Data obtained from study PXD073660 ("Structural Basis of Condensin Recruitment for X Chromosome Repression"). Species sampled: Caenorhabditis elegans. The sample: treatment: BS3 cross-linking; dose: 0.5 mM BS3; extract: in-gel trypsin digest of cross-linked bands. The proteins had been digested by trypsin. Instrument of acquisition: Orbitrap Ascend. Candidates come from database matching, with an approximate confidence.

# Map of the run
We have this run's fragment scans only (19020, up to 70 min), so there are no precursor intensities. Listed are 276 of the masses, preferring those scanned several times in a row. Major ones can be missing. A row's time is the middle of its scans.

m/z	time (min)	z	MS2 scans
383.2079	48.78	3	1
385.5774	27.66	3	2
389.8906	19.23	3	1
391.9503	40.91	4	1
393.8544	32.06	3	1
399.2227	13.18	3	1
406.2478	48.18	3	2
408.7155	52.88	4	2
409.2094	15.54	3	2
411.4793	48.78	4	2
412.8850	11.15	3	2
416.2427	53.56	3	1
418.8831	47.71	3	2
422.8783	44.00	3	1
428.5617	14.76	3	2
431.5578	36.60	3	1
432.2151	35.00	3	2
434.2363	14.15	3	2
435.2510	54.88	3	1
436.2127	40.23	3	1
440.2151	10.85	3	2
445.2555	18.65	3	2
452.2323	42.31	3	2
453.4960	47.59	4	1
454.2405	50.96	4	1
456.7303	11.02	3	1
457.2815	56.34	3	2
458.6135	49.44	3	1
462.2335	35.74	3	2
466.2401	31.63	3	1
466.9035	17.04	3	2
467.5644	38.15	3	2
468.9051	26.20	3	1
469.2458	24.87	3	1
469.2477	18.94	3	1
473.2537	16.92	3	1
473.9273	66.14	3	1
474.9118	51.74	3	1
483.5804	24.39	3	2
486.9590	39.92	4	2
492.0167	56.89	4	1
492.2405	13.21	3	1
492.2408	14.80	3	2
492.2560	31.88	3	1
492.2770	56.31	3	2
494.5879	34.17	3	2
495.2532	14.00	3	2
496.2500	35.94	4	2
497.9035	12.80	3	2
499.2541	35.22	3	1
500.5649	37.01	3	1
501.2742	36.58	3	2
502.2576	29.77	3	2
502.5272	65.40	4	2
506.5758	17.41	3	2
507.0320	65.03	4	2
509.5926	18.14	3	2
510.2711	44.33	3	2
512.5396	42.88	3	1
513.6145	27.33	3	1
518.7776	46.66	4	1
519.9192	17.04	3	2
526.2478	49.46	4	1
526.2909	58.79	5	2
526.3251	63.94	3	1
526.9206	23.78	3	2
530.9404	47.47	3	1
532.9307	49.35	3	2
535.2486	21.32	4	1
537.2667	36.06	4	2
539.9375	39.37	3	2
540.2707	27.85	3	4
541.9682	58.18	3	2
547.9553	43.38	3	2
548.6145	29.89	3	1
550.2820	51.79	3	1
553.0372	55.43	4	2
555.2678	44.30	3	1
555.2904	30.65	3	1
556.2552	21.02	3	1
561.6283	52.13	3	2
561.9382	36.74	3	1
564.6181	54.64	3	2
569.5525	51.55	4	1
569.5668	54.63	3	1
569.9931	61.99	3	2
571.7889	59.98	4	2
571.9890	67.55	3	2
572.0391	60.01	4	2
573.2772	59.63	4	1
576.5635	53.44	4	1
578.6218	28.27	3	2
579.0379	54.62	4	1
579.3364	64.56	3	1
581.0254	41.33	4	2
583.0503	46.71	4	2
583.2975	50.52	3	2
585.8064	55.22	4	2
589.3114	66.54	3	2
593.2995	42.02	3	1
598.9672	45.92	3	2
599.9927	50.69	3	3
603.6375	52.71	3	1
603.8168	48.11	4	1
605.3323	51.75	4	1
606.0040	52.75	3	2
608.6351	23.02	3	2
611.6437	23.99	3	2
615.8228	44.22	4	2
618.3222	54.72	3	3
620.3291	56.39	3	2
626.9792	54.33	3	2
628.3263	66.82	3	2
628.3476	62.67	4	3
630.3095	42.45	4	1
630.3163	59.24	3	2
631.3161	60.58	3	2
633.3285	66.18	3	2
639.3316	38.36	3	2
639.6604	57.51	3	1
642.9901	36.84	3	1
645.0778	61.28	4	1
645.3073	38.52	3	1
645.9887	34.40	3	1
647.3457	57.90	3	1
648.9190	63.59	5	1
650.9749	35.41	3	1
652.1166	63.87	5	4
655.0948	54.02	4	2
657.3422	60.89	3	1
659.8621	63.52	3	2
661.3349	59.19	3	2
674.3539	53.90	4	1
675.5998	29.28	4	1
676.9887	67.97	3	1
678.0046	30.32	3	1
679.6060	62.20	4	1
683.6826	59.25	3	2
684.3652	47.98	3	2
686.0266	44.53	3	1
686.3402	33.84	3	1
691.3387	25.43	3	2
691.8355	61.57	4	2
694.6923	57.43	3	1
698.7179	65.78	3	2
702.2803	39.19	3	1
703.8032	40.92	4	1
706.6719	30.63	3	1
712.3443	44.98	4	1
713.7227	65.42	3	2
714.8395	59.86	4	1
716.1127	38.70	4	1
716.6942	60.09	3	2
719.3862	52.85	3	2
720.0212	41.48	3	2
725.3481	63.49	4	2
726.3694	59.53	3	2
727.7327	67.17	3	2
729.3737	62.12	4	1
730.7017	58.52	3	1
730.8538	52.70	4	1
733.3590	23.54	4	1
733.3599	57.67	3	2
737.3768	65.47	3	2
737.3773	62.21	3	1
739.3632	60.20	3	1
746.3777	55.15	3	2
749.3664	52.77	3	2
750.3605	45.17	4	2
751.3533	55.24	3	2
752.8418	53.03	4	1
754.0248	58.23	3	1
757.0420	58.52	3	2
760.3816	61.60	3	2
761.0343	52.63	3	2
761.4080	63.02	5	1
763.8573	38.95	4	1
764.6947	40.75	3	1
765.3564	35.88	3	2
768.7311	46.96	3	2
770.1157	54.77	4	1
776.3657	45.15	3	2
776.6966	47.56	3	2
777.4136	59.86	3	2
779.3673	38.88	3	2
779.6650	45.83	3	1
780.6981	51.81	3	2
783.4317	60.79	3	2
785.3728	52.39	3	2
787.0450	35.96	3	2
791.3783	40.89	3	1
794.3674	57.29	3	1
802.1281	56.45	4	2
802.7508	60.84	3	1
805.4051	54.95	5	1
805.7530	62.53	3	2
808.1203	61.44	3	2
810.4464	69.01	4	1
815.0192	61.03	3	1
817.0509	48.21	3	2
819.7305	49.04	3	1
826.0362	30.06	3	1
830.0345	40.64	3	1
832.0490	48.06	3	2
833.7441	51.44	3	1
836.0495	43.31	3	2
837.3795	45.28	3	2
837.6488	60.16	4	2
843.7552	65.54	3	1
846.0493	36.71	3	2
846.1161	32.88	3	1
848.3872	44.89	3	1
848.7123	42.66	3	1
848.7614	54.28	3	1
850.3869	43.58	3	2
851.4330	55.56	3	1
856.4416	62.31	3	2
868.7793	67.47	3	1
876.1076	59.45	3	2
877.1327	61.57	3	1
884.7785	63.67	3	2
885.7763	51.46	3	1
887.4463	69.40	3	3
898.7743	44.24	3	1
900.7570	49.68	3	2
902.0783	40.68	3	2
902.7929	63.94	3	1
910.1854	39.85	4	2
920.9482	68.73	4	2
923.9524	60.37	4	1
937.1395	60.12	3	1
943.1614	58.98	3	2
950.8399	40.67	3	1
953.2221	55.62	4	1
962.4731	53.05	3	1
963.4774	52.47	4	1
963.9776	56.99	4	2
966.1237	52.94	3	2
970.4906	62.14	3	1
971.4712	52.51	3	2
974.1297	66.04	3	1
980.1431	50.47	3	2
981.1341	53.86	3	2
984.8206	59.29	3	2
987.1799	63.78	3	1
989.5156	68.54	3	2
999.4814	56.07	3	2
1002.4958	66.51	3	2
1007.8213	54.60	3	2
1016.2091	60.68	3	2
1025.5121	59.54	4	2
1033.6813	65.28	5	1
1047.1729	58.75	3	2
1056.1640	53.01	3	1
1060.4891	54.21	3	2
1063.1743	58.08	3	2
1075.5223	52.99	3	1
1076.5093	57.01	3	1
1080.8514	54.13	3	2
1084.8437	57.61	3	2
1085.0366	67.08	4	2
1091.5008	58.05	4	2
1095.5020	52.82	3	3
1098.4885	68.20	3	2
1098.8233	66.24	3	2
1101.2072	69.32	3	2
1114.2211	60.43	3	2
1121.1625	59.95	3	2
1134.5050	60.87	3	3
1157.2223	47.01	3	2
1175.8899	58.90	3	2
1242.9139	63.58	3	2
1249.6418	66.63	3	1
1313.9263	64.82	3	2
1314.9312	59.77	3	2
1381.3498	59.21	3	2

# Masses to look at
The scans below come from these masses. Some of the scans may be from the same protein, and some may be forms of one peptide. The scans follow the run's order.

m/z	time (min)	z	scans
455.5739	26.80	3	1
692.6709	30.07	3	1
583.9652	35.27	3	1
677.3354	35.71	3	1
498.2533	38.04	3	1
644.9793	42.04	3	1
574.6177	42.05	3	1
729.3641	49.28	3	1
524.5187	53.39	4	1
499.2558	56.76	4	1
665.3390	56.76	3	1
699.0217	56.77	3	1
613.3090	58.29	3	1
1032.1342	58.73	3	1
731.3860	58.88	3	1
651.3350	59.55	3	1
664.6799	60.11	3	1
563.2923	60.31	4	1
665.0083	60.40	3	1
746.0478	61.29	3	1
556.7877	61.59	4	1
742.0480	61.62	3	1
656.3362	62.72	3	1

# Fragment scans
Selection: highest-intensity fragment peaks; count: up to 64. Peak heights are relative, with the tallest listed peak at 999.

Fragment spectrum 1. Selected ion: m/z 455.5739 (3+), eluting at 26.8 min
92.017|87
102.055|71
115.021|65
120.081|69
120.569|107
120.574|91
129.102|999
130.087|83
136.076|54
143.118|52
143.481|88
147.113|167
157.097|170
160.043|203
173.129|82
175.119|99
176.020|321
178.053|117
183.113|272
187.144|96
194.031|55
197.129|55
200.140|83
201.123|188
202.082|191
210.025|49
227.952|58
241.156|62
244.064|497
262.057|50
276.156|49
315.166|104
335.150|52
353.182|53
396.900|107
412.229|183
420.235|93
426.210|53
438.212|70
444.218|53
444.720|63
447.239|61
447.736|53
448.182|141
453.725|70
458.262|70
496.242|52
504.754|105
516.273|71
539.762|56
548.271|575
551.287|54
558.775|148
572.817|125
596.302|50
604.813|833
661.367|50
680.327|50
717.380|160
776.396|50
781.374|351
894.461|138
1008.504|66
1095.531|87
Peak assignments: 102.055 is imm(E) | 129.102 is a2 | 130.087 is y1-NH3 | 147.113 is y1 | 157.097 is b2 | 173.129 is int IS-CO | 183.113 is int IS-H2O | 201.123 is int IS | 202.082 is int SN | 276.156 is y2 | 315.166 is int ISN | 447.736 is y7^2 | 496.242 is y8-NH3^2 | 504.754 is y8^2 | 516.273 is y9-CH4SO^2 | 539.762 is y9-NH3^2 | 548.271 is y9^2 | 551.287 is y4 | 572.817 is y10-CH4SO^2 | 596.302 is y10-NH3^2 | 604.813 is y10^2 | 680.327 is y5 | 717.380 is y6-CH4SO | 781.374 is y6 | 894.461 is y7 | 1008.504 is y8 | 1095.531 is y9
Possible peptides:
  GVISNITEM[Oxidation]KEK - near certain

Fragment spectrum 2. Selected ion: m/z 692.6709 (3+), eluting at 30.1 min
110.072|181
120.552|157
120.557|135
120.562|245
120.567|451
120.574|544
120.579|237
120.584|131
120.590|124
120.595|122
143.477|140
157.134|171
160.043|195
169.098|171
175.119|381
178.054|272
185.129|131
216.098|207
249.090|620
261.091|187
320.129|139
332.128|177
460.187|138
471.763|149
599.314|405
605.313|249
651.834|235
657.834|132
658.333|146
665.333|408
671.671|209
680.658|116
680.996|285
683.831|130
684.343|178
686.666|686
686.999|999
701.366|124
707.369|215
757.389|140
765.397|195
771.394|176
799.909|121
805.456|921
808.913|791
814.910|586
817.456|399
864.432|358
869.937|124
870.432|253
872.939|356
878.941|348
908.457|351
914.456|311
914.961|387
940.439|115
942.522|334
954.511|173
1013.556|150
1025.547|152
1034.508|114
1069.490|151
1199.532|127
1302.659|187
Peak assignments: 110.072 is imm(H) | 175.119 is y1 | 249.090 is b2 | 320.129 is b3 | 471.763 is y7^2 | 657.834 is y10^2 | 658.333 is y10^2 M+1 | 686.666 is precursor-H2O^3 | 686.999 is precursor-NH3^3 | 707.369 is y11^2 | 771.394 is y12^2 | 805.456 is y6 | 814.910 is y13^2 | 869.937 is y14-H2O^2 | 870.432 is y14-NH3^2 | 878.941 is y14^2 | 914.456 is y15^2 | 914.961 is y15^2 M+1 | 942.522 is y7 | 1013.556 is y8
Possible peptides:
  M[Oxidation]TAQSQVS[Formyl]WAHPEYIKR - very likely

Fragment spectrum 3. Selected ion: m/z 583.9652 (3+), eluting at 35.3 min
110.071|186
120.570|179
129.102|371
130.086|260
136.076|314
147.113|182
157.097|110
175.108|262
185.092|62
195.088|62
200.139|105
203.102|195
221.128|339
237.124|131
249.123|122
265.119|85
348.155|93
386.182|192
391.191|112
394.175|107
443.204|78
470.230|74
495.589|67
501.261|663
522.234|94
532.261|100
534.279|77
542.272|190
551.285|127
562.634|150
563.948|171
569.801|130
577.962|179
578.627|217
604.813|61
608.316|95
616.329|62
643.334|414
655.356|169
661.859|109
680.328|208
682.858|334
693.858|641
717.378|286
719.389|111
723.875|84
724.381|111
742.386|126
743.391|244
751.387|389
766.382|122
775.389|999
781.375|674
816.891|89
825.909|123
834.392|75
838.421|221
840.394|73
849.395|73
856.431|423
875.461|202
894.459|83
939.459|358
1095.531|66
Relative to scan 1, the neutral mass is about 385.17 Da heavier. The peaks in common include that scan's y1, y4, y5, y6, y7, y9 and y10^2. Moved by the same mass: scan 1's b2 to 542.272 (b5 here).
Peak assignments: 110.071 is imm(H) | 129.102 is y1-H2O | 130.086 is y1-NH3 | 147.113 is y1 | 221.128 is a2 | 249.123 is b2 | 386.182 is b3 | 391.191 is y6^2 | 443.204 is b4 | 501.261 is y13^3 | 542.272 is b5 | 551.285 is y4 | 562.634 is precursor-CH4SO^3 | 577.962 is precursor-H2O^3 | 604.813 is y10^2 | 616.329 is y5-CH4SO | 655.356 is b6 | 680.328 is y5 | 682.858 is y12^2 | 717.378 is y6-CH4SO | 719.389 is y13-CH4SO^2 | 724.381 is b7-H2O | 742.386 is b7 | 751.387 is y13^2 | 781.375 is y6 | 838.421 is b8-H2O | 856.431 is b8 | 894.459 is y7 | 1095.531 is y9
Possible peptides:
  TFHGVISNITEM[Oxidation]KEK - near certain

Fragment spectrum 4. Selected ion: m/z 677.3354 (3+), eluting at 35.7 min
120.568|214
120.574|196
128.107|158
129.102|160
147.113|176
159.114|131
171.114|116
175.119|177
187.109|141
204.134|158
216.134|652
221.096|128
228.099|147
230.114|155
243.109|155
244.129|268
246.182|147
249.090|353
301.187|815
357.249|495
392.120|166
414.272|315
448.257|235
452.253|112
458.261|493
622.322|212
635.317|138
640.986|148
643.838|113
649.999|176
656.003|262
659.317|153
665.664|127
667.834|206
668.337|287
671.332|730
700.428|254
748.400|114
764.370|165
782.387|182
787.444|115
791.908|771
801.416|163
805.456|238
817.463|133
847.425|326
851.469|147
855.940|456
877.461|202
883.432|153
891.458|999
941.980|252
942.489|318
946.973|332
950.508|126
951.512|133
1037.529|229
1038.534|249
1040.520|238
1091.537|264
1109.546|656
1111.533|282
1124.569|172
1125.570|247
Peak assignments: 175.119 is y1 | 221.096 is a2 | 249.090 is b2 | 635.317 is y10-NH3^2 | 643.838 is y10^2 | 656.003 is precursor-CH4SO^3 | 671.332 is precursor-H2O^3 | 748.400 is y12-H2O^2 | 787.444 is y6-H2O | 791.908 is y13^2 | 805.456 is y6 | 847.425 is y14-NH3^2 | 855.940 is y14^2 | 891.458 is y15^2 | 941.980 is y16^2 | 942.489 is y16^2 M+1
Possible peptides:
  M[Oxidation]TAQS[Dehydrated]QVSWAHPEYIKR - long shot
  M[Oxidation]TAQSQVS[Dehydrated]WAHPEYIKR - long shot

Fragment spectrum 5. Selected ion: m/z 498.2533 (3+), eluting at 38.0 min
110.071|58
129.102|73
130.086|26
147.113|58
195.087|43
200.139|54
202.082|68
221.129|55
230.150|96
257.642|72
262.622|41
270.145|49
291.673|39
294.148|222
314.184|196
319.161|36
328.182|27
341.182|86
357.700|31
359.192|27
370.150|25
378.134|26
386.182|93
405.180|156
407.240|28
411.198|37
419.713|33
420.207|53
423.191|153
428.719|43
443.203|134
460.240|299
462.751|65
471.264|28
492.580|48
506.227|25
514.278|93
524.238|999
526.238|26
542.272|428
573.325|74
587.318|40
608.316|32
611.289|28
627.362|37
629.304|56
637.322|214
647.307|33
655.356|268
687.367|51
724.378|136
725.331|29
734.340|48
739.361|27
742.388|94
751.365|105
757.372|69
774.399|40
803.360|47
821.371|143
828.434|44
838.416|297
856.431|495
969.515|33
Against scan 3, the neutral mass is about 257.14 Da lighter. Shared peaks include scan 3's b3, b4, b5, b6, b7, b8 and y1. Shifted by that mass, divided by the ion's charge: that scan's y4 to 294.148 (y2 here), y5 to 423.191 (y3 here), y6 to 524.238 (y4 here), y6^2 to 262.622 (y4^2 here), y7 to 637.322 (y5 here).
Peak assignments: 110.071 is imm(H) | 129.102 is y1-H2O | 130.086 is y1-NH3 | 147.113 is y1 | 195.087 is int HG | 202.082 is int SN | 221.129 is a2 | 230.150 is y2-CH4SO | 262.622 is y4^2 | 294.148 is y2 | 319.161 is y5^2 | 328.182 is b6^2 | 359.192 is y3-CH4SO | 378.134 is int TEM[Oxidation] | 386.182 is b3 | 405.180 is y3-H2O | 407.240 is int HGVI | 419.713 is b8-H2O^2 | 420.207 is b8-NH3^2 | 423.191 is y3 | 428.719 is b8^2 | 443.203 is b4 | 460.240 is y4-CH4SO | 492.580 is precursor-NH3^3 | 506.227 is y4-H2O | 514.278 is a5 | 524.238 is y4 | 542.272 is b5 | 573.325 is y5-CH4SO | 627.362 is a6 | 637.322 is y5 | 655.356 is b6 | 687.367 is y6-CH4SO | 724.378 is b7-H2O | 734.340 is y6-NH3 | 742.388 is b7 | 751.365 is y6 | 774.399 is y7-CH4SO | 821.371 is y7-NH3 | 828.434 is a8 | 838.416 is b8-H2O | 856.431 is b8 | 969.515 is b9
Possible peptides:
  TFHGVISNITEM[Oxidation]K - near certain

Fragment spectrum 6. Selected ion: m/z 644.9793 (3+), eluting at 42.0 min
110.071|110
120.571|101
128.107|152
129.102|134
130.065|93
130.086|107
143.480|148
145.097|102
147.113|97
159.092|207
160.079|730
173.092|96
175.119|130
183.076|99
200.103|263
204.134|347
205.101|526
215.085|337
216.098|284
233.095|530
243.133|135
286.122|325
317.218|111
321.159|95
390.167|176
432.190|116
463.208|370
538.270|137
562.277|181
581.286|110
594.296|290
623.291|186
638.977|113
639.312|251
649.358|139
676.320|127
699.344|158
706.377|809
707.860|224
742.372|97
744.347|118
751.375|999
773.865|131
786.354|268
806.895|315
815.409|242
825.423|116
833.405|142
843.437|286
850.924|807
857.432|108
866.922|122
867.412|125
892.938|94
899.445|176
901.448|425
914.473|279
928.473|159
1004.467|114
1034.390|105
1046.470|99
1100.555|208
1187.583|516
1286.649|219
Peak assignments: 110.071 is imm(H) | 129.102 is y1-H2O | 130.086 is y1-NH3 | 145.097 is int TA-CO | 147.113 is y1 | 159.092 is imm(W) | 173.092 is int TA | 200.103 is int AQ | 205.101 is a2 | 215.085 is b2-H2O | 216.098 is int QS | 233.095 is b2 | 286.122 is b3-H2O | 432.190 is b4 | 594.296 is y9^2 | 638.977 is precursor-H2O^3 | 639.312 is precursor-H2O^3 M+1 | 699.344 is y11-NH3^2 | 706.377 is y5 | 707.860 is y11^2 | 742.372 is y12-H2O^2 | 751.375 is y12^2 | 806.895 is y13-NH3^2 | 815.409 is y13^2 | 825.423 is y6-H2O | 843.437 is y6 | 850.924 is y14^2 | 892.938 is y15-NH3^2 | 901.448 is y15^2 | 914.473 is y7 | 1100.555 is y8 | 1187.583 is y9 | 1286.649 is y10
Possible peptides:
  MTAQSQVSWAHPE[Carbamidomethyl]YIK - long shot
  MTAQSQVSWAH[Carbamidomethyl]PEYIK - long shot
  MTAQSQVSWAHPEYIK[Carbamidomethyl] - long shot

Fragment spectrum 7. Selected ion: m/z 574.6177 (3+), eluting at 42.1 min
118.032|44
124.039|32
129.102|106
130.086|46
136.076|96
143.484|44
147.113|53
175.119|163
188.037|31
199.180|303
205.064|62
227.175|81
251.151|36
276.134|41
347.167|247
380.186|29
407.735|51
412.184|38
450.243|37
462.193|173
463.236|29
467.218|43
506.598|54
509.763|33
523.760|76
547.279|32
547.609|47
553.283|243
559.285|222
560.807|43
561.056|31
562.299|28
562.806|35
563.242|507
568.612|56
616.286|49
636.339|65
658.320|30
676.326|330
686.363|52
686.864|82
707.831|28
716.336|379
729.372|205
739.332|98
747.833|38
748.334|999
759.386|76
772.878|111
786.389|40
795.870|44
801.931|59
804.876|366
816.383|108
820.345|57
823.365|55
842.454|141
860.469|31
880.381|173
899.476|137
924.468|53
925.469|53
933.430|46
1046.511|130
Peak assignments: 175.119 is y1 | 199.180 is a2 | 205.064 is int GM[Oxidation] | 227.175 is b2 | 347.167 is y3 | 380.186 is y7-CH4SO^2 | 412.184 is y7^2 | 450.243 is b8^2 | 462.193 is y4 | 523.760 is b9^2 | 553.283 is precursor-CH4SO^3 | 563.242 is y5 | 568.612 is precursor-H2O^3 | 658.320 is y6-H2O | 676.326 is y6 | 716.336 is y13-CH4SO^2 | 729.372 is b6 | 739.332 is y13-H2O^2 | 748.334 is y13^2 | 772.878 is y14-CH4SO^2 | 795.870 is y14-H2O^2 | 804.876 is y14^2 | 816.383 is y8-CH4SO | 823.365 is y7 | 842.454 is b7 | 880.381 is y8 | 899.476 is b8 | 1046.511 is b9
Possible peptides:
  IIGRC[Carbamidomethyl]EIGM[Oxidation]LTDGDR - near certain

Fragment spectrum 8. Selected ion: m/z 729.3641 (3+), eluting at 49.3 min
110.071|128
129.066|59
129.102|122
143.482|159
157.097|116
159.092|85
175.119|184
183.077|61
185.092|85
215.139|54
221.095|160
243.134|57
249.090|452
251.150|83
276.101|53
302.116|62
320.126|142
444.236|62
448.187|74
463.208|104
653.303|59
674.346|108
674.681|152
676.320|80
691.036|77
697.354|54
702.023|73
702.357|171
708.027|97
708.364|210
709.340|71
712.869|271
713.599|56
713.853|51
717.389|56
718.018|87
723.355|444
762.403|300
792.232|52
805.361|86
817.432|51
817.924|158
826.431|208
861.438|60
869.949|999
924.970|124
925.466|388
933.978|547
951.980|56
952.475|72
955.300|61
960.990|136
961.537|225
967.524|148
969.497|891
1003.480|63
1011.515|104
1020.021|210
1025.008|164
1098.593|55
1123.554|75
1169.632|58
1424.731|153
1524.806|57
Relative to scan 2, this peptide measures about 110.08 Da heavier. Recurring here: that scan's b2, b3 and y1. Shifted by that mass, divided by the ion's charge: that scan's y10^2 to 712.869 (y11^2 here), y11^2 to 762.403 (y12^2 here), y12^2 to 826.431 (y13^2 here), y13^2 to 869.949 (y14^2 here), y14^2 to 933.978 (y15^2 here).
Peak assignments: 110.071 is imm(H) | 159.092 is imm(W) | 175.119 is y1 | 221.095 is a2 | 249.090 is b2 | 302.116 is b3-H2O | 320.126 is b3 | 448.187 is b4 | 708.027 is precursor-CH4SO^3 | 708.364 is precursor-CH4SO^3 M+1 | 712.869 is y11^2 | 723.355 is precursor-H2O^3 | 762.403 is y12^2 | 817.432 is y13-H2O^2 | 817.924 is y13-NH3^2 | 826.431 is y13^2 | 861.438 is y14-NH3^2 | 869.949 is y14^2 | 924.970 is y15-H2O^2 | 925.466 is y15-NH3^2 | 933.978 is y15^2 | 960.990 is y16-NH3^2 | 961.537 is y7 | 969.497 is y16^2 | 1011.515 is y17-NH3^2 | 1020.021 is y17^2 | 1098.593 is y8 | 1169.632 is y9 | 1424.731 is y11
Possible peptides:
  M[Oxidation]TAQSQVS[Dehydrated]WAHPEYIKRR - very likely

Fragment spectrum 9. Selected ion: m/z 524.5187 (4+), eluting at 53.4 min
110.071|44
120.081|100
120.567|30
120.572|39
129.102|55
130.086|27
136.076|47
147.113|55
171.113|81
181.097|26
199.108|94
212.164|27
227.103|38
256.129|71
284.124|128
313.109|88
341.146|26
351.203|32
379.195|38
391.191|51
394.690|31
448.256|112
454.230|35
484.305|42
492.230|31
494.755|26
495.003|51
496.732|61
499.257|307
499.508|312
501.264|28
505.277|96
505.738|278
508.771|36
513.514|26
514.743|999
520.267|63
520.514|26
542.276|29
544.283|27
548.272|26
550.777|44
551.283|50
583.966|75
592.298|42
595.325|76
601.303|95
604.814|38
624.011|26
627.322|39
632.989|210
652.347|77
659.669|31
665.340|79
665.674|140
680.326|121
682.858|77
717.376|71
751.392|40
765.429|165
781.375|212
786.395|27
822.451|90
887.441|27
Relative to scan 3, this peptide measures about 345.17 Da heavier. Shared peaks include scan 3's y4, y5, y6, y6^2, y10^2, y12^2, y13^2 and y13^3. Moved by the same mass: that scan's b5 to 887.441 (b8 here).
Peak assignments: 110.071 is imm(H) | 120.081 is imm(F) | 129.102 is y1-H2O | 130.086 is y1-NH3 | 147.113 is y1 | 171.113 is a2 | 181.097 is b2-H2O | 199.108 is b2 | 391.191 is y6^2 | 394.690 is b7^2 | 499.257 is y17^4 | 499.508 is y17^4 M+1 | 501.264 is y13^3 | 520.267 is precursor-NH3^4 | 520.514 is precursor-NH3^4 M+1 | 544.283 is b10^2 | 548.272 is y9^2 | 551.283 is y4 | 583.966 is y15^3 | 592.298 is b11-H2O^2 | 601.303 is b11^2 | 604.814 is y10^2 | 632.989 is y16^3 | 665.340 is y17^3 | 665.674 is y17^3 M+1 | 680.326 is y5 | 682.858 is y12^2 | 717.376 is y6-CH4SO | 751.392 is y13^2 | 781.375 is y6 | 887.441 is b8
Possible peptides:
  TPFTFHGVISNITEM[Oxidation]KEK - near certain

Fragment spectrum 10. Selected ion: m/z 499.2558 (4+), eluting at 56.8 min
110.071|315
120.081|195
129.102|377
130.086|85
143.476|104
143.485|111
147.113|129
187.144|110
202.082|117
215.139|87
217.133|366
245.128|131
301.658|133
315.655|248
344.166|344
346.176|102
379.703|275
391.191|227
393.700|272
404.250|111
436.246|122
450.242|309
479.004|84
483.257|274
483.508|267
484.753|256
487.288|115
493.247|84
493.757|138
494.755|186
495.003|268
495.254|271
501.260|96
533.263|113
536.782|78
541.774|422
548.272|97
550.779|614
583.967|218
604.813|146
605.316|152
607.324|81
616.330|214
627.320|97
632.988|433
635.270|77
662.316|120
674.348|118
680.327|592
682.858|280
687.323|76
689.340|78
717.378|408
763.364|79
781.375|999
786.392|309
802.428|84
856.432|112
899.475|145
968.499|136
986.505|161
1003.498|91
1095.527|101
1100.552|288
Against scan 9, this peptide measures about 101.05 Da lighter. Shared peaks include that scan's y6, y6^2, y9^2, y10^2, y12^2, y13^3, y15^3 and y16^3. Moved by the same mass, divided by the ion's charge: scan 9's b7^2 to 344.166 (b6^2 here), b8 to 786.392 (b7 here), b10^2 to 493.757 (b9^2 here), b11^2 to 550.779 (b10^2 here).
Peak assignments: 110.071 is imm(H) | 120.081 is imm(F) | 129.102 is y1-H2O | 130.086 is y1-NH3 | 147.113 is y1 | 187.144 is int IT-CO | 202.082 is int SN | 215.139 is int IT | 217.133 is a2 | 245.128 is b2 | 315.655 is b5^2 | 344.166 is b6^2 | 346.176 is b3 | 391.191 is y6^2 | 393.700 is b7^2 | 404.250 is y3 | 450.242 is b8^2 | 483.257 is precursor-CH4SO^4 | 483.508 is precursor-CH4SO^4 M+1 | 484.753 is b9-H2O^2 | 487.288 is y4-CH4SO | 493.247 is b4 | 493.757 is b9^2 | 494.755 is precursor-H2O^4 | 495.003 is precursor-NH3^4 | 495.254 is precursor-NH3^4 M+1 | 501.260 is y13^3 | 541.774 is b10-H2O^2 | 548.272 is y9^2 | 550.779 is b10^2 | 583.967 is y15^3 | 604.813 is y10^2 | 605.316 is y10^2 M+1 | 607.324 is b11^2 | 616.330 is y5-CH4SO | 632.988 is y16^3 | 662.316 is y5-H2O | 674.348 is y12-NH3^2 | 680.327 is y5 | 682.858 is y12^2 | 687.323 is b6 | 717.378 is y6-CH4SO | 763.364 is y6-H2O | 781.375 is y6 | 786.392 is b7 | 899.475 is b8 | 968.499 is b9-H2O | 986.505 is b9 | 1095.527 is y9 | 1100.552 is b10
Possible peptides:
  PFTFHGVISNITEM[Oxidation]KEK - near certain

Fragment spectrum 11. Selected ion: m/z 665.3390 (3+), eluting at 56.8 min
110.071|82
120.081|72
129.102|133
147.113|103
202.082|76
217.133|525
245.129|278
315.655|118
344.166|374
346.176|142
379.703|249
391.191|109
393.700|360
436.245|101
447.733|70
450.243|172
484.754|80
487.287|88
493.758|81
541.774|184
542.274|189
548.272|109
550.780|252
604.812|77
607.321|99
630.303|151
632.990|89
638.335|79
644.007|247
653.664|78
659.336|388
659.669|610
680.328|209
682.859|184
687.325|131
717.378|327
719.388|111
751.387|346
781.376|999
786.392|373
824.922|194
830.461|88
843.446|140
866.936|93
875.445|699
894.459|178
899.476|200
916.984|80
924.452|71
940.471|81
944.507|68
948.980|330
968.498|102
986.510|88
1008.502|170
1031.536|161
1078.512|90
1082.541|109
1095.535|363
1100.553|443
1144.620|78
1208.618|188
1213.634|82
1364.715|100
The same neutral mass as scan 10, at another charge and at about the same time. The peaks in common include that scan's y5, y6, y6^2, y9, y9^2, y10^2, y12^2 and y16^3.
Peak assignments: 110.071 is imm(H) | 120.081 is imm(F) | 129.102 is y1-H2O | 147.113 is y1 | 202.082 is int SN | 217.133 is a2 | 245.129 is b2 | 315.655 is b5^2 | 344.166 is b6^2 | 346.176 is b3 | 391.191 is y6^2 | 393.700 is b7^2 | 447.733 is y7^2 | 450.243 is b8^2 | 484.754 is b9-H2O^2 | 487.287 is y4-CH4SO | 493.758 is b9^2 | 541.774 is b10-H2O^2 | 542.274 is b10-H2O^2 M+1 | 548.272 is y9^2 | 550.780 is b10^2 | 604.812 is y10^2 | 607.321 is b11^2 | 630.303 is b5 | 632.990 is y16^3 | 644.007 is precursor-CH4SO^3 | 659.336 is precursor-H2O^3 | 659.669 is precursor-NH3^3 | 680.328 is y5 | 682.859 is y12^2 | 687.325 is b6 | 717.378 is y6-CH4SO | 719.388 is y13-CH4SO^2 | 751.387 is y13^2 | 781.376 is y6 | 786.392 is b7 | 824.922 is y14^2 | 830.461 is y7-CH4SO | 843.446 is y15-CH4SO^2 | 866.936 is y15-NH3^2 | 875.445 is y15^2 | 894.459 is y7 | 899.476 is b8 | 916.984 is y16-CH4SO^2 | 924.452 is b16^2 | 940.471 is y16-NH3^2 | 944.507 is y8-CH4SO | 948.980 is y16^2 | 968.498 is b9-H2O | 986.510 is b9 | 1008.502 is y8 | 1031.536 is y9-CH4SO | 1078.512 is y9-NH3 | 1082.541 is b10-H2O | 1095.535 is y9 | 1100.553 is b10 | 1144.620 is y10-CH4SO | 1208.618 is y10 | 1213.634 is b11 | 1364.715 is y12
Possible peptides:
  PFTFHGVISNITEM[Oxidation]KEK - near certain

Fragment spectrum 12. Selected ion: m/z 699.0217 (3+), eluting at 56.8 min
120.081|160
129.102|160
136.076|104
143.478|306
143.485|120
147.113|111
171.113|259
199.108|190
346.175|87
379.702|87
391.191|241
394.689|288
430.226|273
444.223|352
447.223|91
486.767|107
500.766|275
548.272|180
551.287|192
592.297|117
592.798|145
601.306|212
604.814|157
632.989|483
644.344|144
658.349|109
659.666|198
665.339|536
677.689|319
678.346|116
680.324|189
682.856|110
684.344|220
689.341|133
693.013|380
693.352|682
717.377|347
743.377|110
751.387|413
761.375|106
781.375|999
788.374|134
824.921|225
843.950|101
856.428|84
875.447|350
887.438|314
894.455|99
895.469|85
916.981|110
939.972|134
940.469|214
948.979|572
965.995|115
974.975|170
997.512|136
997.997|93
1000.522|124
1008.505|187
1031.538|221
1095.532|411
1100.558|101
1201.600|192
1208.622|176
The same neutral mass as scan 9, at another charge, but 3 min later. The peaks in common include that scan's y6, y6^2, y9^2, y10^2, y12^2, y13^2, y16^3 and y17^3.
Peak assignments: 120.081 is imm(F) | 129.102 is y1-H2O | 147.113 is y1 | 171.113 is a2 | 199.108 is b2 | 346.175 is b3 | 391.191 is y6^2 | 394.689 is b7^2 | 444.223 is b8^2 | 447.223 is b4 | 500.766 is b9^2 | 548.272 is y9^2 | 551.287 is y4 | 592.297 is b11-H2O^2 | 592.798 is b11-H2O^2 M+1 | 601.306 is b11^2 | 604.814 is y10^2 | 632.989 is y16^3 | 665.339 is y17^3 | 677.689 is precursor-CH4SO^3 | 680.324 is y5 | 682.856 is y12^2 | 693.013 is precursor-H2O^3 | 693.352 is precursor-NH3^3 | 717.377 is y6-CH4SO | 751.387 is y13^2 | 781.375 is y6 | 788.374 is b7 | 824.921 is y14^2 | 875.447 is y15^2 | 887.438 is b8 | 894.455 is y7 | 916.981 is y16-CH4SO^2 | 939.972 is y16-H2O^2 | 940.469 is y16-NH3^2 | 948.979 is y16^2 | 974.975 is b17^2 | 997.512 is y17^2 | 1000.522 is b9 | 1008.505 is y8 | 1031.538 is y9-CH4SO | 1095.532 is y9 | 1201.600 is b11 | 1208.622 is y10
Possible peptides:
  TPFTFHGVISNITEM[Oxidation]KEK - near certain

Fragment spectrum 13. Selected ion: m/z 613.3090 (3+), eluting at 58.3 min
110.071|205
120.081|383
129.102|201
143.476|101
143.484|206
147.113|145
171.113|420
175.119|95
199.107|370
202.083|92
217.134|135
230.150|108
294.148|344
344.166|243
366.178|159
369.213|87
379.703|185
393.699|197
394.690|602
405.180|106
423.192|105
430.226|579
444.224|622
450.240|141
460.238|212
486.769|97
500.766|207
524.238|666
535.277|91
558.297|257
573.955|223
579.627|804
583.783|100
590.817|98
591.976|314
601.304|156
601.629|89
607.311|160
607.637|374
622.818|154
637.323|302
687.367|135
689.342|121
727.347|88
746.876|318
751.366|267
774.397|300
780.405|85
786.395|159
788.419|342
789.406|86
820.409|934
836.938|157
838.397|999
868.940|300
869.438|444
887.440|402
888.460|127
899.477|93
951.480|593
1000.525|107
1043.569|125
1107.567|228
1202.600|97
Compared with scan 12, the neutral mass is about 257.14 Da lighter. Recurring here: that scan's b2, b7^2, b8, b8^2, b9, b9^2, b11^2 and y1. Moved by the same mass: scan 12's y4 to 294.148 (y2 here), y5 to 423.192 (y3 here), y6 to 524.238 (y4 here), y7 to 637.323 (y5 here), y8 to 751.366 (y6 here).
Peak assignments: 110.071 is imm(H) | 120.081 is imm(F) | 129.102 is y1-H2O | 147.113 is y1 | 171.113 is a2 | 199.107 is b2 | 202.083 is int SN | 230.150 is y2-CH4SO | 294.148 is y2 | 366.178 is b6^2 | 394.690 is b7^2 | 405.180 is y3-H2O | 423.192 is y3 | 444.224 is b8^2 | 460.238 is y4-CH4SO | 500.766 is b9^2 | 524.238 is y4 | 535.277 is b10-H2O^2 | 579.627 is y15^3 | 590.817 is y11-CH4SO^2 | 591.976 is precursor-CH4SO^3 | 601.304 is b11^2 | 607.311 is precursor-H2O^3 | 607.637 is precursor-NH3^3 | 622.818 is y11^2 | 637.323 is y5 | 687.367 is y6-CH4SO | 746.876 is y13^2 | 751.366 is y6 | 774.397 is y7-CH4SO | 820.409 is y14^2 | 836.938 is y15-CH4SO^2 | 838.397 is y7 | 868.940 is y15^2 | 869.438 is b8-H2O | 887.440 is b8 | 951.480 is y8 | 1000.525 is b9 | 1043.569 is y10-CH4SO | 1107.567 is y10
Possible peptides:
  TPFTFHGVISNITEM[Oxidation]K - near certain

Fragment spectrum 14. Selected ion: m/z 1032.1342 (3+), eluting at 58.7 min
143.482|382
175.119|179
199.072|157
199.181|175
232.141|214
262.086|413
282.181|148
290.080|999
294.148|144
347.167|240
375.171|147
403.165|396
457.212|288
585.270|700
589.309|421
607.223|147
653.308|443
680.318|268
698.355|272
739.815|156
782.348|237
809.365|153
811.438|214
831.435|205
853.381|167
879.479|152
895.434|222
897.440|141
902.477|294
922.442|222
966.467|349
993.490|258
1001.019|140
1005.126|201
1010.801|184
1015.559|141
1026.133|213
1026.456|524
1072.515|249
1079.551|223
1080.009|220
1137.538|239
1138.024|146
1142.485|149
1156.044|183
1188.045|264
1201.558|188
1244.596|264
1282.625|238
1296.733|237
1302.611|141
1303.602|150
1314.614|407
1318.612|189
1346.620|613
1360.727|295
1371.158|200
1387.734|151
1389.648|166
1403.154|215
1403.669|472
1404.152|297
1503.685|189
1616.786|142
Peak assignments: 262.086 is a2 | 290.080 is b2 | 375.171 is a3 | 403.165 is b3 | 607.223 is b5 | 739.815 is b13^2 | 853.381 is b15^2 | 1010.801 is precursor-CH4SO^3 | 1026.133 is precursor-H2O^3 | 1026.456 is precursor-NH3^3 | 1072.515 is y9 | 1080.009 is y19^2 | 1137.538 is y20^2 | 1188.045 is y21^2 | 1201.558 is y10 | 1244.596 is y22^2 | 1302.611 is y11 | 1314.614 is y24-CH4SO^2 | 1346.620 is y24^2 | 1371.158 is y25-CH4SO^2 | 1389.648 is y12 | 1403.154 is y25^2 | 1503.685 is y13 | 1616.786 is y14
Possible peptides:
  C[Carbamidomethyl]EIGM[Oxidation]LTDGDRDVLNSTENM[Dioxidation]LLGAYMK - long shot
  C[Carbamidomethyl]EIGM[Oxidation]LTDGDRDVLNSTENMLLGAYM[Dioxidation]K - long shot

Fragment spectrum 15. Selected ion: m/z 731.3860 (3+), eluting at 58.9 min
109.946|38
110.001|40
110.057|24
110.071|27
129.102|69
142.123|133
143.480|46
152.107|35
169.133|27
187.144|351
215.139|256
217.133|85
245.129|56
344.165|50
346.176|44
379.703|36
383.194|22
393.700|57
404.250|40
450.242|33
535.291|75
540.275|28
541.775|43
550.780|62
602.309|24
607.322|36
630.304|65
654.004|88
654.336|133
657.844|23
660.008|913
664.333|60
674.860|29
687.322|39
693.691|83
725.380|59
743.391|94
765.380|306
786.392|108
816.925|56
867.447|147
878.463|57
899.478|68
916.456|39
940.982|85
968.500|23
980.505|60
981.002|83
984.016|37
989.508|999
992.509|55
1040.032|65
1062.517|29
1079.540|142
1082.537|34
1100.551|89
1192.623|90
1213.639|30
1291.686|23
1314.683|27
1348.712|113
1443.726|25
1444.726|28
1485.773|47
Peak assignments: 110.071 is imm(H) | 129.102 is y1-H2O | 187.144 is a2 | 215.139 is b2 | 217.133 is int PF-CO | 245.129 is int PF | 346.176 is int TPF | 383.194 is y6^2 | 404.250 is y3 | 535.291 is y4 | 540.275 is y9^2 | 630.304 is int PFTFH | 657.844 is b12^2 | 660.008 is y17^3 | 664.333 is y5 | 674.860 is y12^2 | 687.322 is int PFTFHG | 693.691 is y18^3 | 725.380 is precursor-H2O^3 | 743.391 is y13^2 | 765.380 is y6 | 816.925 is y14^2 | 867.447 is y15^2 | 878.463 is y7 | 940.982 is y16^2 | 980.505 is y17-H2O^2 | 981.002 is y17-NH3^2 | 989.508 is y17^2 | 992.509 is y8 | 1040.032 is y18^2 | 1062.517 is y9-NH3 | 1079.540 is y9 | 1192.623 is y10 | 1291.686 is y11 | 1314.683 is b12 | 1348.712 is y12 | 1485.773 is y13
Possible peptides:
  ITPFTFHGVISNITEMKEK - near certain

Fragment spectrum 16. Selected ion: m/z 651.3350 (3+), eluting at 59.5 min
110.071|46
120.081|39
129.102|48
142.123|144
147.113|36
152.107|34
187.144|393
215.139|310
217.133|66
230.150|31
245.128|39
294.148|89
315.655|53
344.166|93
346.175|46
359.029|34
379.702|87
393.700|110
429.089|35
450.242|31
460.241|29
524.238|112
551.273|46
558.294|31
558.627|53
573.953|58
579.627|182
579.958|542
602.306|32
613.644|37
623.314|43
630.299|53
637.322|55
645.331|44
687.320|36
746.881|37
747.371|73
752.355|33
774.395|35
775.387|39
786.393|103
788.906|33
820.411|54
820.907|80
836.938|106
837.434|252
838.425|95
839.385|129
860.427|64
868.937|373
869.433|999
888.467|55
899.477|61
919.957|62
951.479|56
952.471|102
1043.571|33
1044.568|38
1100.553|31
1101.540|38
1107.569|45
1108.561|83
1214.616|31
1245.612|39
Relative to scan 13, this peptide measures about 114.08 Da heavier. Shared peaks include that scan's y1, y2, y4 and y5. Shifted by that mass: scan 13's y7 to 952.471 (y8 here).
Peak assignments: 110.071 is imm(H) | 120.081 is imm(F) | 129.102 is y1-H2O | 147.113 is y1 | 187.144 is a2 | 215.139 is b2 | 217.133 is int PF-CO | 230.150 is y2-CH4SO | 245.128 is int PF | 294.148 is y2 | 346.175 is int TPF | 460.241 is y4-CH4SO | 524.238 is y4 | 579.958 is y15^3 | 613.644 is y16^3 | 623.314 is y11^2 | 637.322 is y5 | 645.331 is precursor-H2O^3 | 747.371 is y13^2 | 752.355 is y6 | 775.387 is y7-CH4SO | 788.906 is y14-CH4SO^2 | 820.907 is y14^2 | 837.434 is y15-CH4SO^2 | 839.385 is y7 | 860.427 is y15-H2O^2 | 869.433 is y15^2 | 888.467 is y8-CH4SO | 919.957 is y16^2 | 952.471 is y8 | 1044.568 is y10-CH4SO | 1108.561 is y10 | 1245.612 is y11
Possible peptides:
  ITPFTFHGVISN[Deamidated]ITEM[Oxidation]K - near certain

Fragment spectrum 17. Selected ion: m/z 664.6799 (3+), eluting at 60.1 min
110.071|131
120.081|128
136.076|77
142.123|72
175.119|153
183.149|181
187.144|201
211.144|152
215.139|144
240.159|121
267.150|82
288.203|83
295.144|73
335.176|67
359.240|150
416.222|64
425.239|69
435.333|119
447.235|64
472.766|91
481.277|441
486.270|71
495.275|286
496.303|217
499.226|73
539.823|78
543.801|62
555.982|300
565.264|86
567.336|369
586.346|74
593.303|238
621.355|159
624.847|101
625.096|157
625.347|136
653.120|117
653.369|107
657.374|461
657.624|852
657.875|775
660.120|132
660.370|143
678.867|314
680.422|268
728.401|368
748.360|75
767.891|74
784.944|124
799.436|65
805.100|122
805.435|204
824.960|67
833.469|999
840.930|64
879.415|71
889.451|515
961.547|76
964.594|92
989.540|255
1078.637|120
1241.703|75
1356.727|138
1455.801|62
Peak assignments: 110.071 is imm(H) | 120.081 is imm(F) | 187.144 is a2 | 215.139 is b2 | 335.176 is y2 | 565.264 is y4 | 593.303 is y15^3 | 840.930 is y14^2 | 879.415 is y7 | 889.451 is y15^2
Possible peptides:
  ITPFTFHGVISNITEM[Carbamidomethyl]K - long shot
  ITPFTFHGVISNITEMK[Carbamidomethyl] - long shot

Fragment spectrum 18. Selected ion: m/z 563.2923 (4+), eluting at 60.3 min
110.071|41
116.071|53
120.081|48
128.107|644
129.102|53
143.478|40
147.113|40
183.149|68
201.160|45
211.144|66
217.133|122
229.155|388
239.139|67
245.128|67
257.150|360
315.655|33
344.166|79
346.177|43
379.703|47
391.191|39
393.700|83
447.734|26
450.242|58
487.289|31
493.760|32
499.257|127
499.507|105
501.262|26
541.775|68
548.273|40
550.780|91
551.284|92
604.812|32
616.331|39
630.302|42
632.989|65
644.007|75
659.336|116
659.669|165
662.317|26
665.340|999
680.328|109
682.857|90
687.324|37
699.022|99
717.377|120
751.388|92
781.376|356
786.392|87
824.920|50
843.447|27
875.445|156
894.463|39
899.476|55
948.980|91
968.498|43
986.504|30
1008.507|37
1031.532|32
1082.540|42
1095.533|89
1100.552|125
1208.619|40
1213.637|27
Against scan 9, the neutral mass is about 155.09 Da heavier. The peaks in common include scan 9's y6^2, y9^2, y10^2, y12^2, y13^2, y16^3, y17^3 and y17^4.
Peak assignments: 110.071 is imm(H) | 120.081 is imm(F) | 128.107 is a1 | 129.102 is y1-H2O | 147.113 is y1 | 217.133 is int PF-CO | 229.155 is a2 | 239.139 is b2-H2O | 245.128 is int PF | 257.150 is b2 | 346.177 is int TPF | 391.191 is y6^2 | 447.734 is y7^2 | 487.289 is y4-CH4SO | 499.257 is y17^4 | 499.507 is y17^4 M+1 | 548.273 is y9^2 | 551.284 is y4 | 604.812 is y10^2 | 616.331 is y5-CH4SO | 630.302 is int PFTFH | 632.989 is y16^3 | 662.317 is y5-H2O | 665.340 is y17^3 | 680.328 is y5 | 682.857 is y12^2 | 687.324 is int PFTFHG | 699.022 is y18^3 | 717.377 is y6-CH4SO | 751.388 is y13^2 | 781.376 is y6 | 824.920 is y14^2 | 843.447 is y15-CH4SO^2 | 875.445 is y15^2 | 894.463 is y7 | 948.980 is y16^2 | 1008.507 is y8 | 1031.532 is y9-CH4SO | 1095.533 is y9 | 1208.619 is y10
Possible peptides:
  [Acetyl]-ITPFTFHGVISNITEM[Oxidation]KEK - likely

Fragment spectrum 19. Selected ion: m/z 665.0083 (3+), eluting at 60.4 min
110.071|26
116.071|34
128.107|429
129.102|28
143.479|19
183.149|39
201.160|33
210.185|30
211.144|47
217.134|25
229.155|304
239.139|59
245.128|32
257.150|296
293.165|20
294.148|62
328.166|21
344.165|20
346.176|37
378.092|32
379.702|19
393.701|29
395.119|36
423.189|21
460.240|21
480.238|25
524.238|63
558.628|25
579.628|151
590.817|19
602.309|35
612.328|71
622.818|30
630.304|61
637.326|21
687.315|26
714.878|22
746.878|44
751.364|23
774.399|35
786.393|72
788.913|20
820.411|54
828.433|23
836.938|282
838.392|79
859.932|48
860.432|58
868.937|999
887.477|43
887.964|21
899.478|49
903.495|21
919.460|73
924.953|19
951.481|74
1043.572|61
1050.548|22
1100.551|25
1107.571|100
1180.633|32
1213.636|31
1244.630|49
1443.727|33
Relative to scan 16, the neutral mass is about 41.02 Da heavier. Shared peaks include that scan's y2, y4 and y5.
Peak assignments: 110.071 is imm(H) | 128.107 is a1 | 129.102 is y1-H2O | 217.134 is int PF-CO | 229.155 is a2 | 239.139 is b2-H2O | 245.128 is int PF | 257.150 is b2 | 294.148 is y2 | 328.166 is int TPF-H2O | 346.176 is int TPF | 423.189 is y3 | 460.240 is y4-CH4SO | 524.238 is y4 | 579.628 is y15^3 | 590.817 is y11-CH4SO^2 | 622.818 is y11^2 | 630.304 is int PFTFH | 637.326 is y5 | 714.878 is y13-CH4SO^2 | 746.878 is y13^2 | 751.364 is y6 | 774.399 is y7-CH4SO | 820.411 is y14^2 | 836.938 is y15-CH4SO^2 | 838.392 is y7 | 859.932 is y15-H2O^2 | 860.432 is y15-H2O^2 M+1 | 868.937 is y15^2 | 887.477 is y8-CH4SO | 919.460 is y16^2 | 951.481 is y8 | 1043.572 is y10-CH4SO | 1050.548 is y9 | 1107.571 is y10 | 1180.633 is y11-CH4SO | 1244.630 is y11
Possible peptides:
  [Acetyl]-ITPFTFHGVISNITEM[Oxidation]K - very likely

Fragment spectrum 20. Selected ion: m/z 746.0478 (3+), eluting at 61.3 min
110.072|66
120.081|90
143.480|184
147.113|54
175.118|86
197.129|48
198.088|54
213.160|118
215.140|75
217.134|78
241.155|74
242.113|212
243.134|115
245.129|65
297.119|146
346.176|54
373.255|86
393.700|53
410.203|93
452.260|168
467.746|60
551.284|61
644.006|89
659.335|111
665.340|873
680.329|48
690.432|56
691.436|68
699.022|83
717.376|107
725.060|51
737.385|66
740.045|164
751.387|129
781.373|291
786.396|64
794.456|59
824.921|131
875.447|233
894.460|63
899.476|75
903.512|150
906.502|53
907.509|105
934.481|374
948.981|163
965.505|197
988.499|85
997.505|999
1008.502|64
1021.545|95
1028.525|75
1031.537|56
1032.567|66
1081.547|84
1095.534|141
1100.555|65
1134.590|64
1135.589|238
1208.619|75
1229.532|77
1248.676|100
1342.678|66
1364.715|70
Relative to scan 9, this peptide measures about 141.08 Da heavier. Shared peaks include that scan's y1, y4, y5, y6, y13^2 and y17^3. Moved by the same mass: that scan's b8 to 1028.525 (b9 here).
Peak assignments: 110.072 is imm(H) | 120.081 is imm(F) | 147.113 is y1 | 215.140 is a2 | 243.134 is b2 | 346.176 is int TPF | 551.284 is y4 | 665.340 is y17^3 | 680.329 is y5 | 699.022 is y18^3 | 717.376 is y6-CH4SO | 740.045 is precursor-H2O^3 | 751.387 is y13^2 | 781.373 is y6 | 824.921 is y14^2 | 875.447 is y15^2 | 894.460 is y7 | 948.981 is y16^2 | 965.505 is y17-CH4SO^2 | 988.499 is y17-H2O^2 | 997.505 is y17^2 | 1008.502 is y8 | 1028.525 is b9 | 1031.537 is y9-CH4SO | 1095.534 is y9 | 1208.619 is y10 | 1342.678 is b12 | 1364.715 is y12
Possible peptides:
  [Formyl]-ITPFTFHGVISNITEM[Oxidation]KEK - toss-up
  IT[Formyl]PFTFHGVISNITEM[Oxidation]KEK - long shot

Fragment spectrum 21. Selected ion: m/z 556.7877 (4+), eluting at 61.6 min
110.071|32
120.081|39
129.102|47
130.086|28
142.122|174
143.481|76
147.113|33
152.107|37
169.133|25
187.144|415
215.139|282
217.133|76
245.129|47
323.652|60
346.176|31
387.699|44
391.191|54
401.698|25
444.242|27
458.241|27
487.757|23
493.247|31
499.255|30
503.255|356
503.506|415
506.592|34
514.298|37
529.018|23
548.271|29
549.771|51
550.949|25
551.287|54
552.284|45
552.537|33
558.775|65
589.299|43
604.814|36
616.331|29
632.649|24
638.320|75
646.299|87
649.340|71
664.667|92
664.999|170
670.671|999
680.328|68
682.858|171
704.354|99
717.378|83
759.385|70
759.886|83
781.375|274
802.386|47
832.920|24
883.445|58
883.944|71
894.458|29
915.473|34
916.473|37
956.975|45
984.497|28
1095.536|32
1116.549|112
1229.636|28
Relative to scan 15, the neutral mass is about 31.99 Da heavier. Recurring here: that scan's b2. Shifted by that mass, divided by the ion's charge: that scan's y13^2 to 759.385, y14^2 to 832.920, y15^2 to 883.445, y16^2 to 956.975, y17^3 to 670.671.
Peak assignments: 110.071 is imm(H) | 120.081 is imm(F) | 129.102 is y1-H2O | 130.086 is y1-NH3 | 147.113 is y1 | 187.144 is a2 | 215.139 is b2 | 217.133 is int PF-CO | 245.129 is int PF | 346.176 is int TPF | 391.191 is y6^2 | 493.247 is int PFTF | 503.255 is y17^4 | 503.506 is y17^4 M+1 | 506.592 is y13^3 | 548.271 is y9^2 | 551.287 is y4 | 552.284 is precursor-H2O^4 | 552.537 is precursor-NH3^4 | 589.299 is y15^3 | 604.814 is y10^2 | 616.331 is y5-CH4SO | 638.320 is y16^3 | 646.299 is int PFTFH[Oxidation] | 670.671 is y17^3 | 680.328 is y5 | 682.858 is y12^2 | 704.354 is y18^3 | 717.378 is y6-CH4SO | 759.385 is y13^2 | 759.886 is y13^2 M+1 | 781.375 is y6 | 832.920 is y14^2 | 883.445 is y15^2 | 883.944 is y15^2 M+1 | 894.458 is y7 | 956.975 is y16^2 | 1095.536 is y9
Possible peptides:
  ITPFTFH[Oxidation]GVISNITEM[Oxidation]KEK - very likely

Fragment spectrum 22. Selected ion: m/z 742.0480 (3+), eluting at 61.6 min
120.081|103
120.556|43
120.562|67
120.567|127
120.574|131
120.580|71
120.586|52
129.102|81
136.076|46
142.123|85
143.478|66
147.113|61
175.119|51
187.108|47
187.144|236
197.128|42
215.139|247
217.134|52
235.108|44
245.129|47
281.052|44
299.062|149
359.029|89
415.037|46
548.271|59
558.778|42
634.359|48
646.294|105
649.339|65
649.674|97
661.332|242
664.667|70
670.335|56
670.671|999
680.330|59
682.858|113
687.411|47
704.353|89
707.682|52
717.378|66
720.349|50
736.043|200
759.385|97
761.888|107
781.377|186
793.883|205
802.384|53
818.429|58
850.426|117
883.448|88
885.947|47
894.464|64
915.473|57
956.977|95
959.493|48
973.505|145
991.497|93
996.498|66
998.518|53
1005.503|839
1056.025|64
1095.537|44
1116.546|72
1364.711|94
The same neutral mass as scan 21, in a different charge state and at about the same time. Shared peaks include that scan's y9, y9^2, y12^2, y13^2, y15^2, y16^2, y17^3 and y18^3.
Peak assignments: 120.081 is imm(F) | 129.102 is y1-H2O | 147.113 is y1 | 187.144 is a2 | 197.128 is b2-H2O | 215.139 is b2 | 548.271 is y9^2 | 646.294 is int PFTFH[Oxidation] | 670.671 is y17^3 | 680.330 is y5 | 682.858 is y12^2 | 704.353 is y18^3 | 717.378 is y6-CH4SO | 736.043 is precursor-H2O^3 | 759.385 is y13^2 | 781.377 is y6 | 883.448 is y15^2 | 894.464 is y7 | 956.977 is y16^2 | 973.505 is y17-CH4SO^2 | 996.498 is y17-H2O^2 | 998.518 is b9-H2O | 1005.503 is y17^2 | 1056.025 is y18^2 | 1095.537 is y9 | 1364.711 is y12
Possible peptides:
  ITPFTFH[Oxidation]GVISNITEM[Oxidation]KEK - very likely

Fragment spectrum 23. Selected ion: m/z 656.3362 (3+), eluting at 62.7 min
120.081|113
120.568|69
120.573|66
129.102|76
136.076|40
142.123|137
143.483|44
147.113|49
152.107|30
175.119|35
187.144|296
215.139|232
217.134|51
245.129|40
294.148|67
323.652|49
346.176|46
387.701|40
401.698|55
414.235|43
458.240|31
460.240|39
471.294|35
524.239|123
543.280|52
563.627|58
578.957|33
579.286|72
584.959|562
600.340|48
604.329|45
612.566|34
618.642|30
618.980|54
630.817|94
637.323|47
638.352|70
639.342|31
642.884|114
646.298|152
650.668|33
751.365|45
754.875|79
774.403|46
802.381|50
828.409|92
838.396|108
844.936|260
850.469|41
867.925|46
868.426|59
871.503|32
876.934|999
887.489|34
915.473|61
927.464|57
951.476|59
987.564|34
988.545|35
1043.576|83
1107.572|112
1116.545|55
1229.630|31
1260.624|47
Compared with scan 16, the neutral mass is about 15.00 Da heavier. Shared peaks include scan 16's b2, y1, y2, y4 and y5. Moved by the same mass, divided by the ion's charge: that scan's y11 to 1260.624, y11^2 to 630.817, y13^2 to 754.875, y14^2 to 828.409, y15^2 to 876.934.
Peak assignments: 120.081 is imm(F) | 129.102 is y1-H2O | 147.113 is y1 | 187.144 is a2 | 215.139 is b2 | 217.134 is int PF-CO | 245.129 is int PF | 294.148 is y2 | 346.176 is int TPF | 414.235 is int VISN | 460.240 is y4-CH4SO | 524.239 is y4 | 584.959 is y15^3 | 618.642 is y16^3 | 618.980 is y16^3 M+1 | 630.817 is y11^2 | 637.323 is y5 | 646.298 is int PFTFH[Oxidation] | 751.365 is y6 | 754.875 is y13^2 | 774.403 is y7-CH4SO | 828.409 is y14^2 | 838.396 is y7 | 844.936 is y15-CH4SO^2 | 867.925 is y15-H2O^2 | 868.426 is y15-NH3^2 | 876.934 is y15^2 | 887.489 is y8-CH4SO | 927.464 is y16^2 | 951.476 is y8 | 1043.576 is y10-CH4SO | 1107.572 is y10 | 1260.624 is y11
Possible peptides:
  ITPFTFH[Oxidation]GVISNITEM[Oxidation]K - very likely

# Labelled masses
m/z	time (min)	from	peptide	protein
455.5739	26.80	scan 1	GVISNITEM[Oxidation]KEK	sdc-3
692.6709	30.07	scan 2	M[Oxidation]TAQSQVS[Formyl]WAHPEYIKR	sdc-3
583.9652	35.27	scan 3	TFHGVISNITEM[Oxidation]KEK	sdc-3
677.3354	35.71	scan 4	M[Oxidation]TAQS[Dehydrated]QVSWAHPEYIKR (only a guess)	sdc-3, if the peptide is right
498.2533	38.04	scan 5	TFHGVISNITEM[Oxidation]K	sdc-3
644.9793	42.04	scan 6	MTAQSQVSWAHPE[Carbamidomethyl]YIK (only a guess)	sdc-3, if the peptide is right
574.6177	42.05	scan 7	IIGRC[Carbamidomethyl]EIGM[Oxidation]LTDGDR	sdc-3
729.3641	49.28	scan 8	M[Oxidation]TAQSQVS[Dehydrated]WAHPEYIKRR	sdc-3
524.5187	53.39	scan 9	TPFTFHGVISNITEM[Oxidation]KEK	sdc-3
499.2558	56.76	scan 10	PFTFHGVISNITEM[Oxidation]KEK	sdc-3
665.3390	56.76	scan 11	PFTFHGVISNITEM[Oxidation]KEK	sdc-3
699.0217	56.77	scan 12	TPFTFHGVISNITEM[Oxidation]KEK	sdc-3
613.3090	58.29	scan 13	TPFTFHGVISNITEM[Oxidation]K	sdc-3
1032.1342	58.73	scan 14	C[Carbamidomethyl]EIGM[Oxidation]LTDGDRDVLNSTENM[Dioxidation]LLGAYMK (only a guess)	sdc-3, if the peptide is right
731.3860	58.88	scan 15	ITPFTFHGVISNITEMKEK	sdc-3
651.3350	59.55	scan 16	ITPFTFHGVISN[Deamidated]ITEM[Oxidation]K	sdc-3
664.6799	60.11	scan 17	ITPFTFHGVISNITEM[Carbamidomethyl]K (only a guess)	sdc-3, if the peptide is right
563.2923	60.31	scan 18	[Acetyl]-ITPFTFHGVISNITEM[Oxidation]KEK (uncertain)	sdc-3, if the peptide is right
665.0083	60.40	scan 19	[Acetyl]-ITPFTFHGVISNITEM[Oxidation]K	sdc-3
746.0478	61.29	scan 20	[Formyl]-ITPFTFHGVISNITEM[Oxidation]KEK (site uncertain)	sdc-3
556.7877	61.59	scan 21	ITPFTFH[Oxidation]GVISNITEM[Oxidation]KEK	sdc-3
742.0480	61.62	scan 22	ITPFTFH[Oxidation]GVISNITEM[Oxidation]KEK	sdc-3
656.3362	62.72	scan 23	ITPFTFH[Oxidation]GVISNITEM[Oxidation]K	sdc-3

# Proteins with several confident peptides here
- Scans 1, 2, 3, 5, 7, 8, 9, 10, 11, 12, 13, 15, 16, 19, 20, 21, 22 and 23: 11 peptides of Zinc finger protein sdc-3 (sdc-3, P34706). These scans cover residues 1910-1943 and 1964-1981 of its 2150 residues. Scans 4, 6, 14, 17 and 18 may belong here too.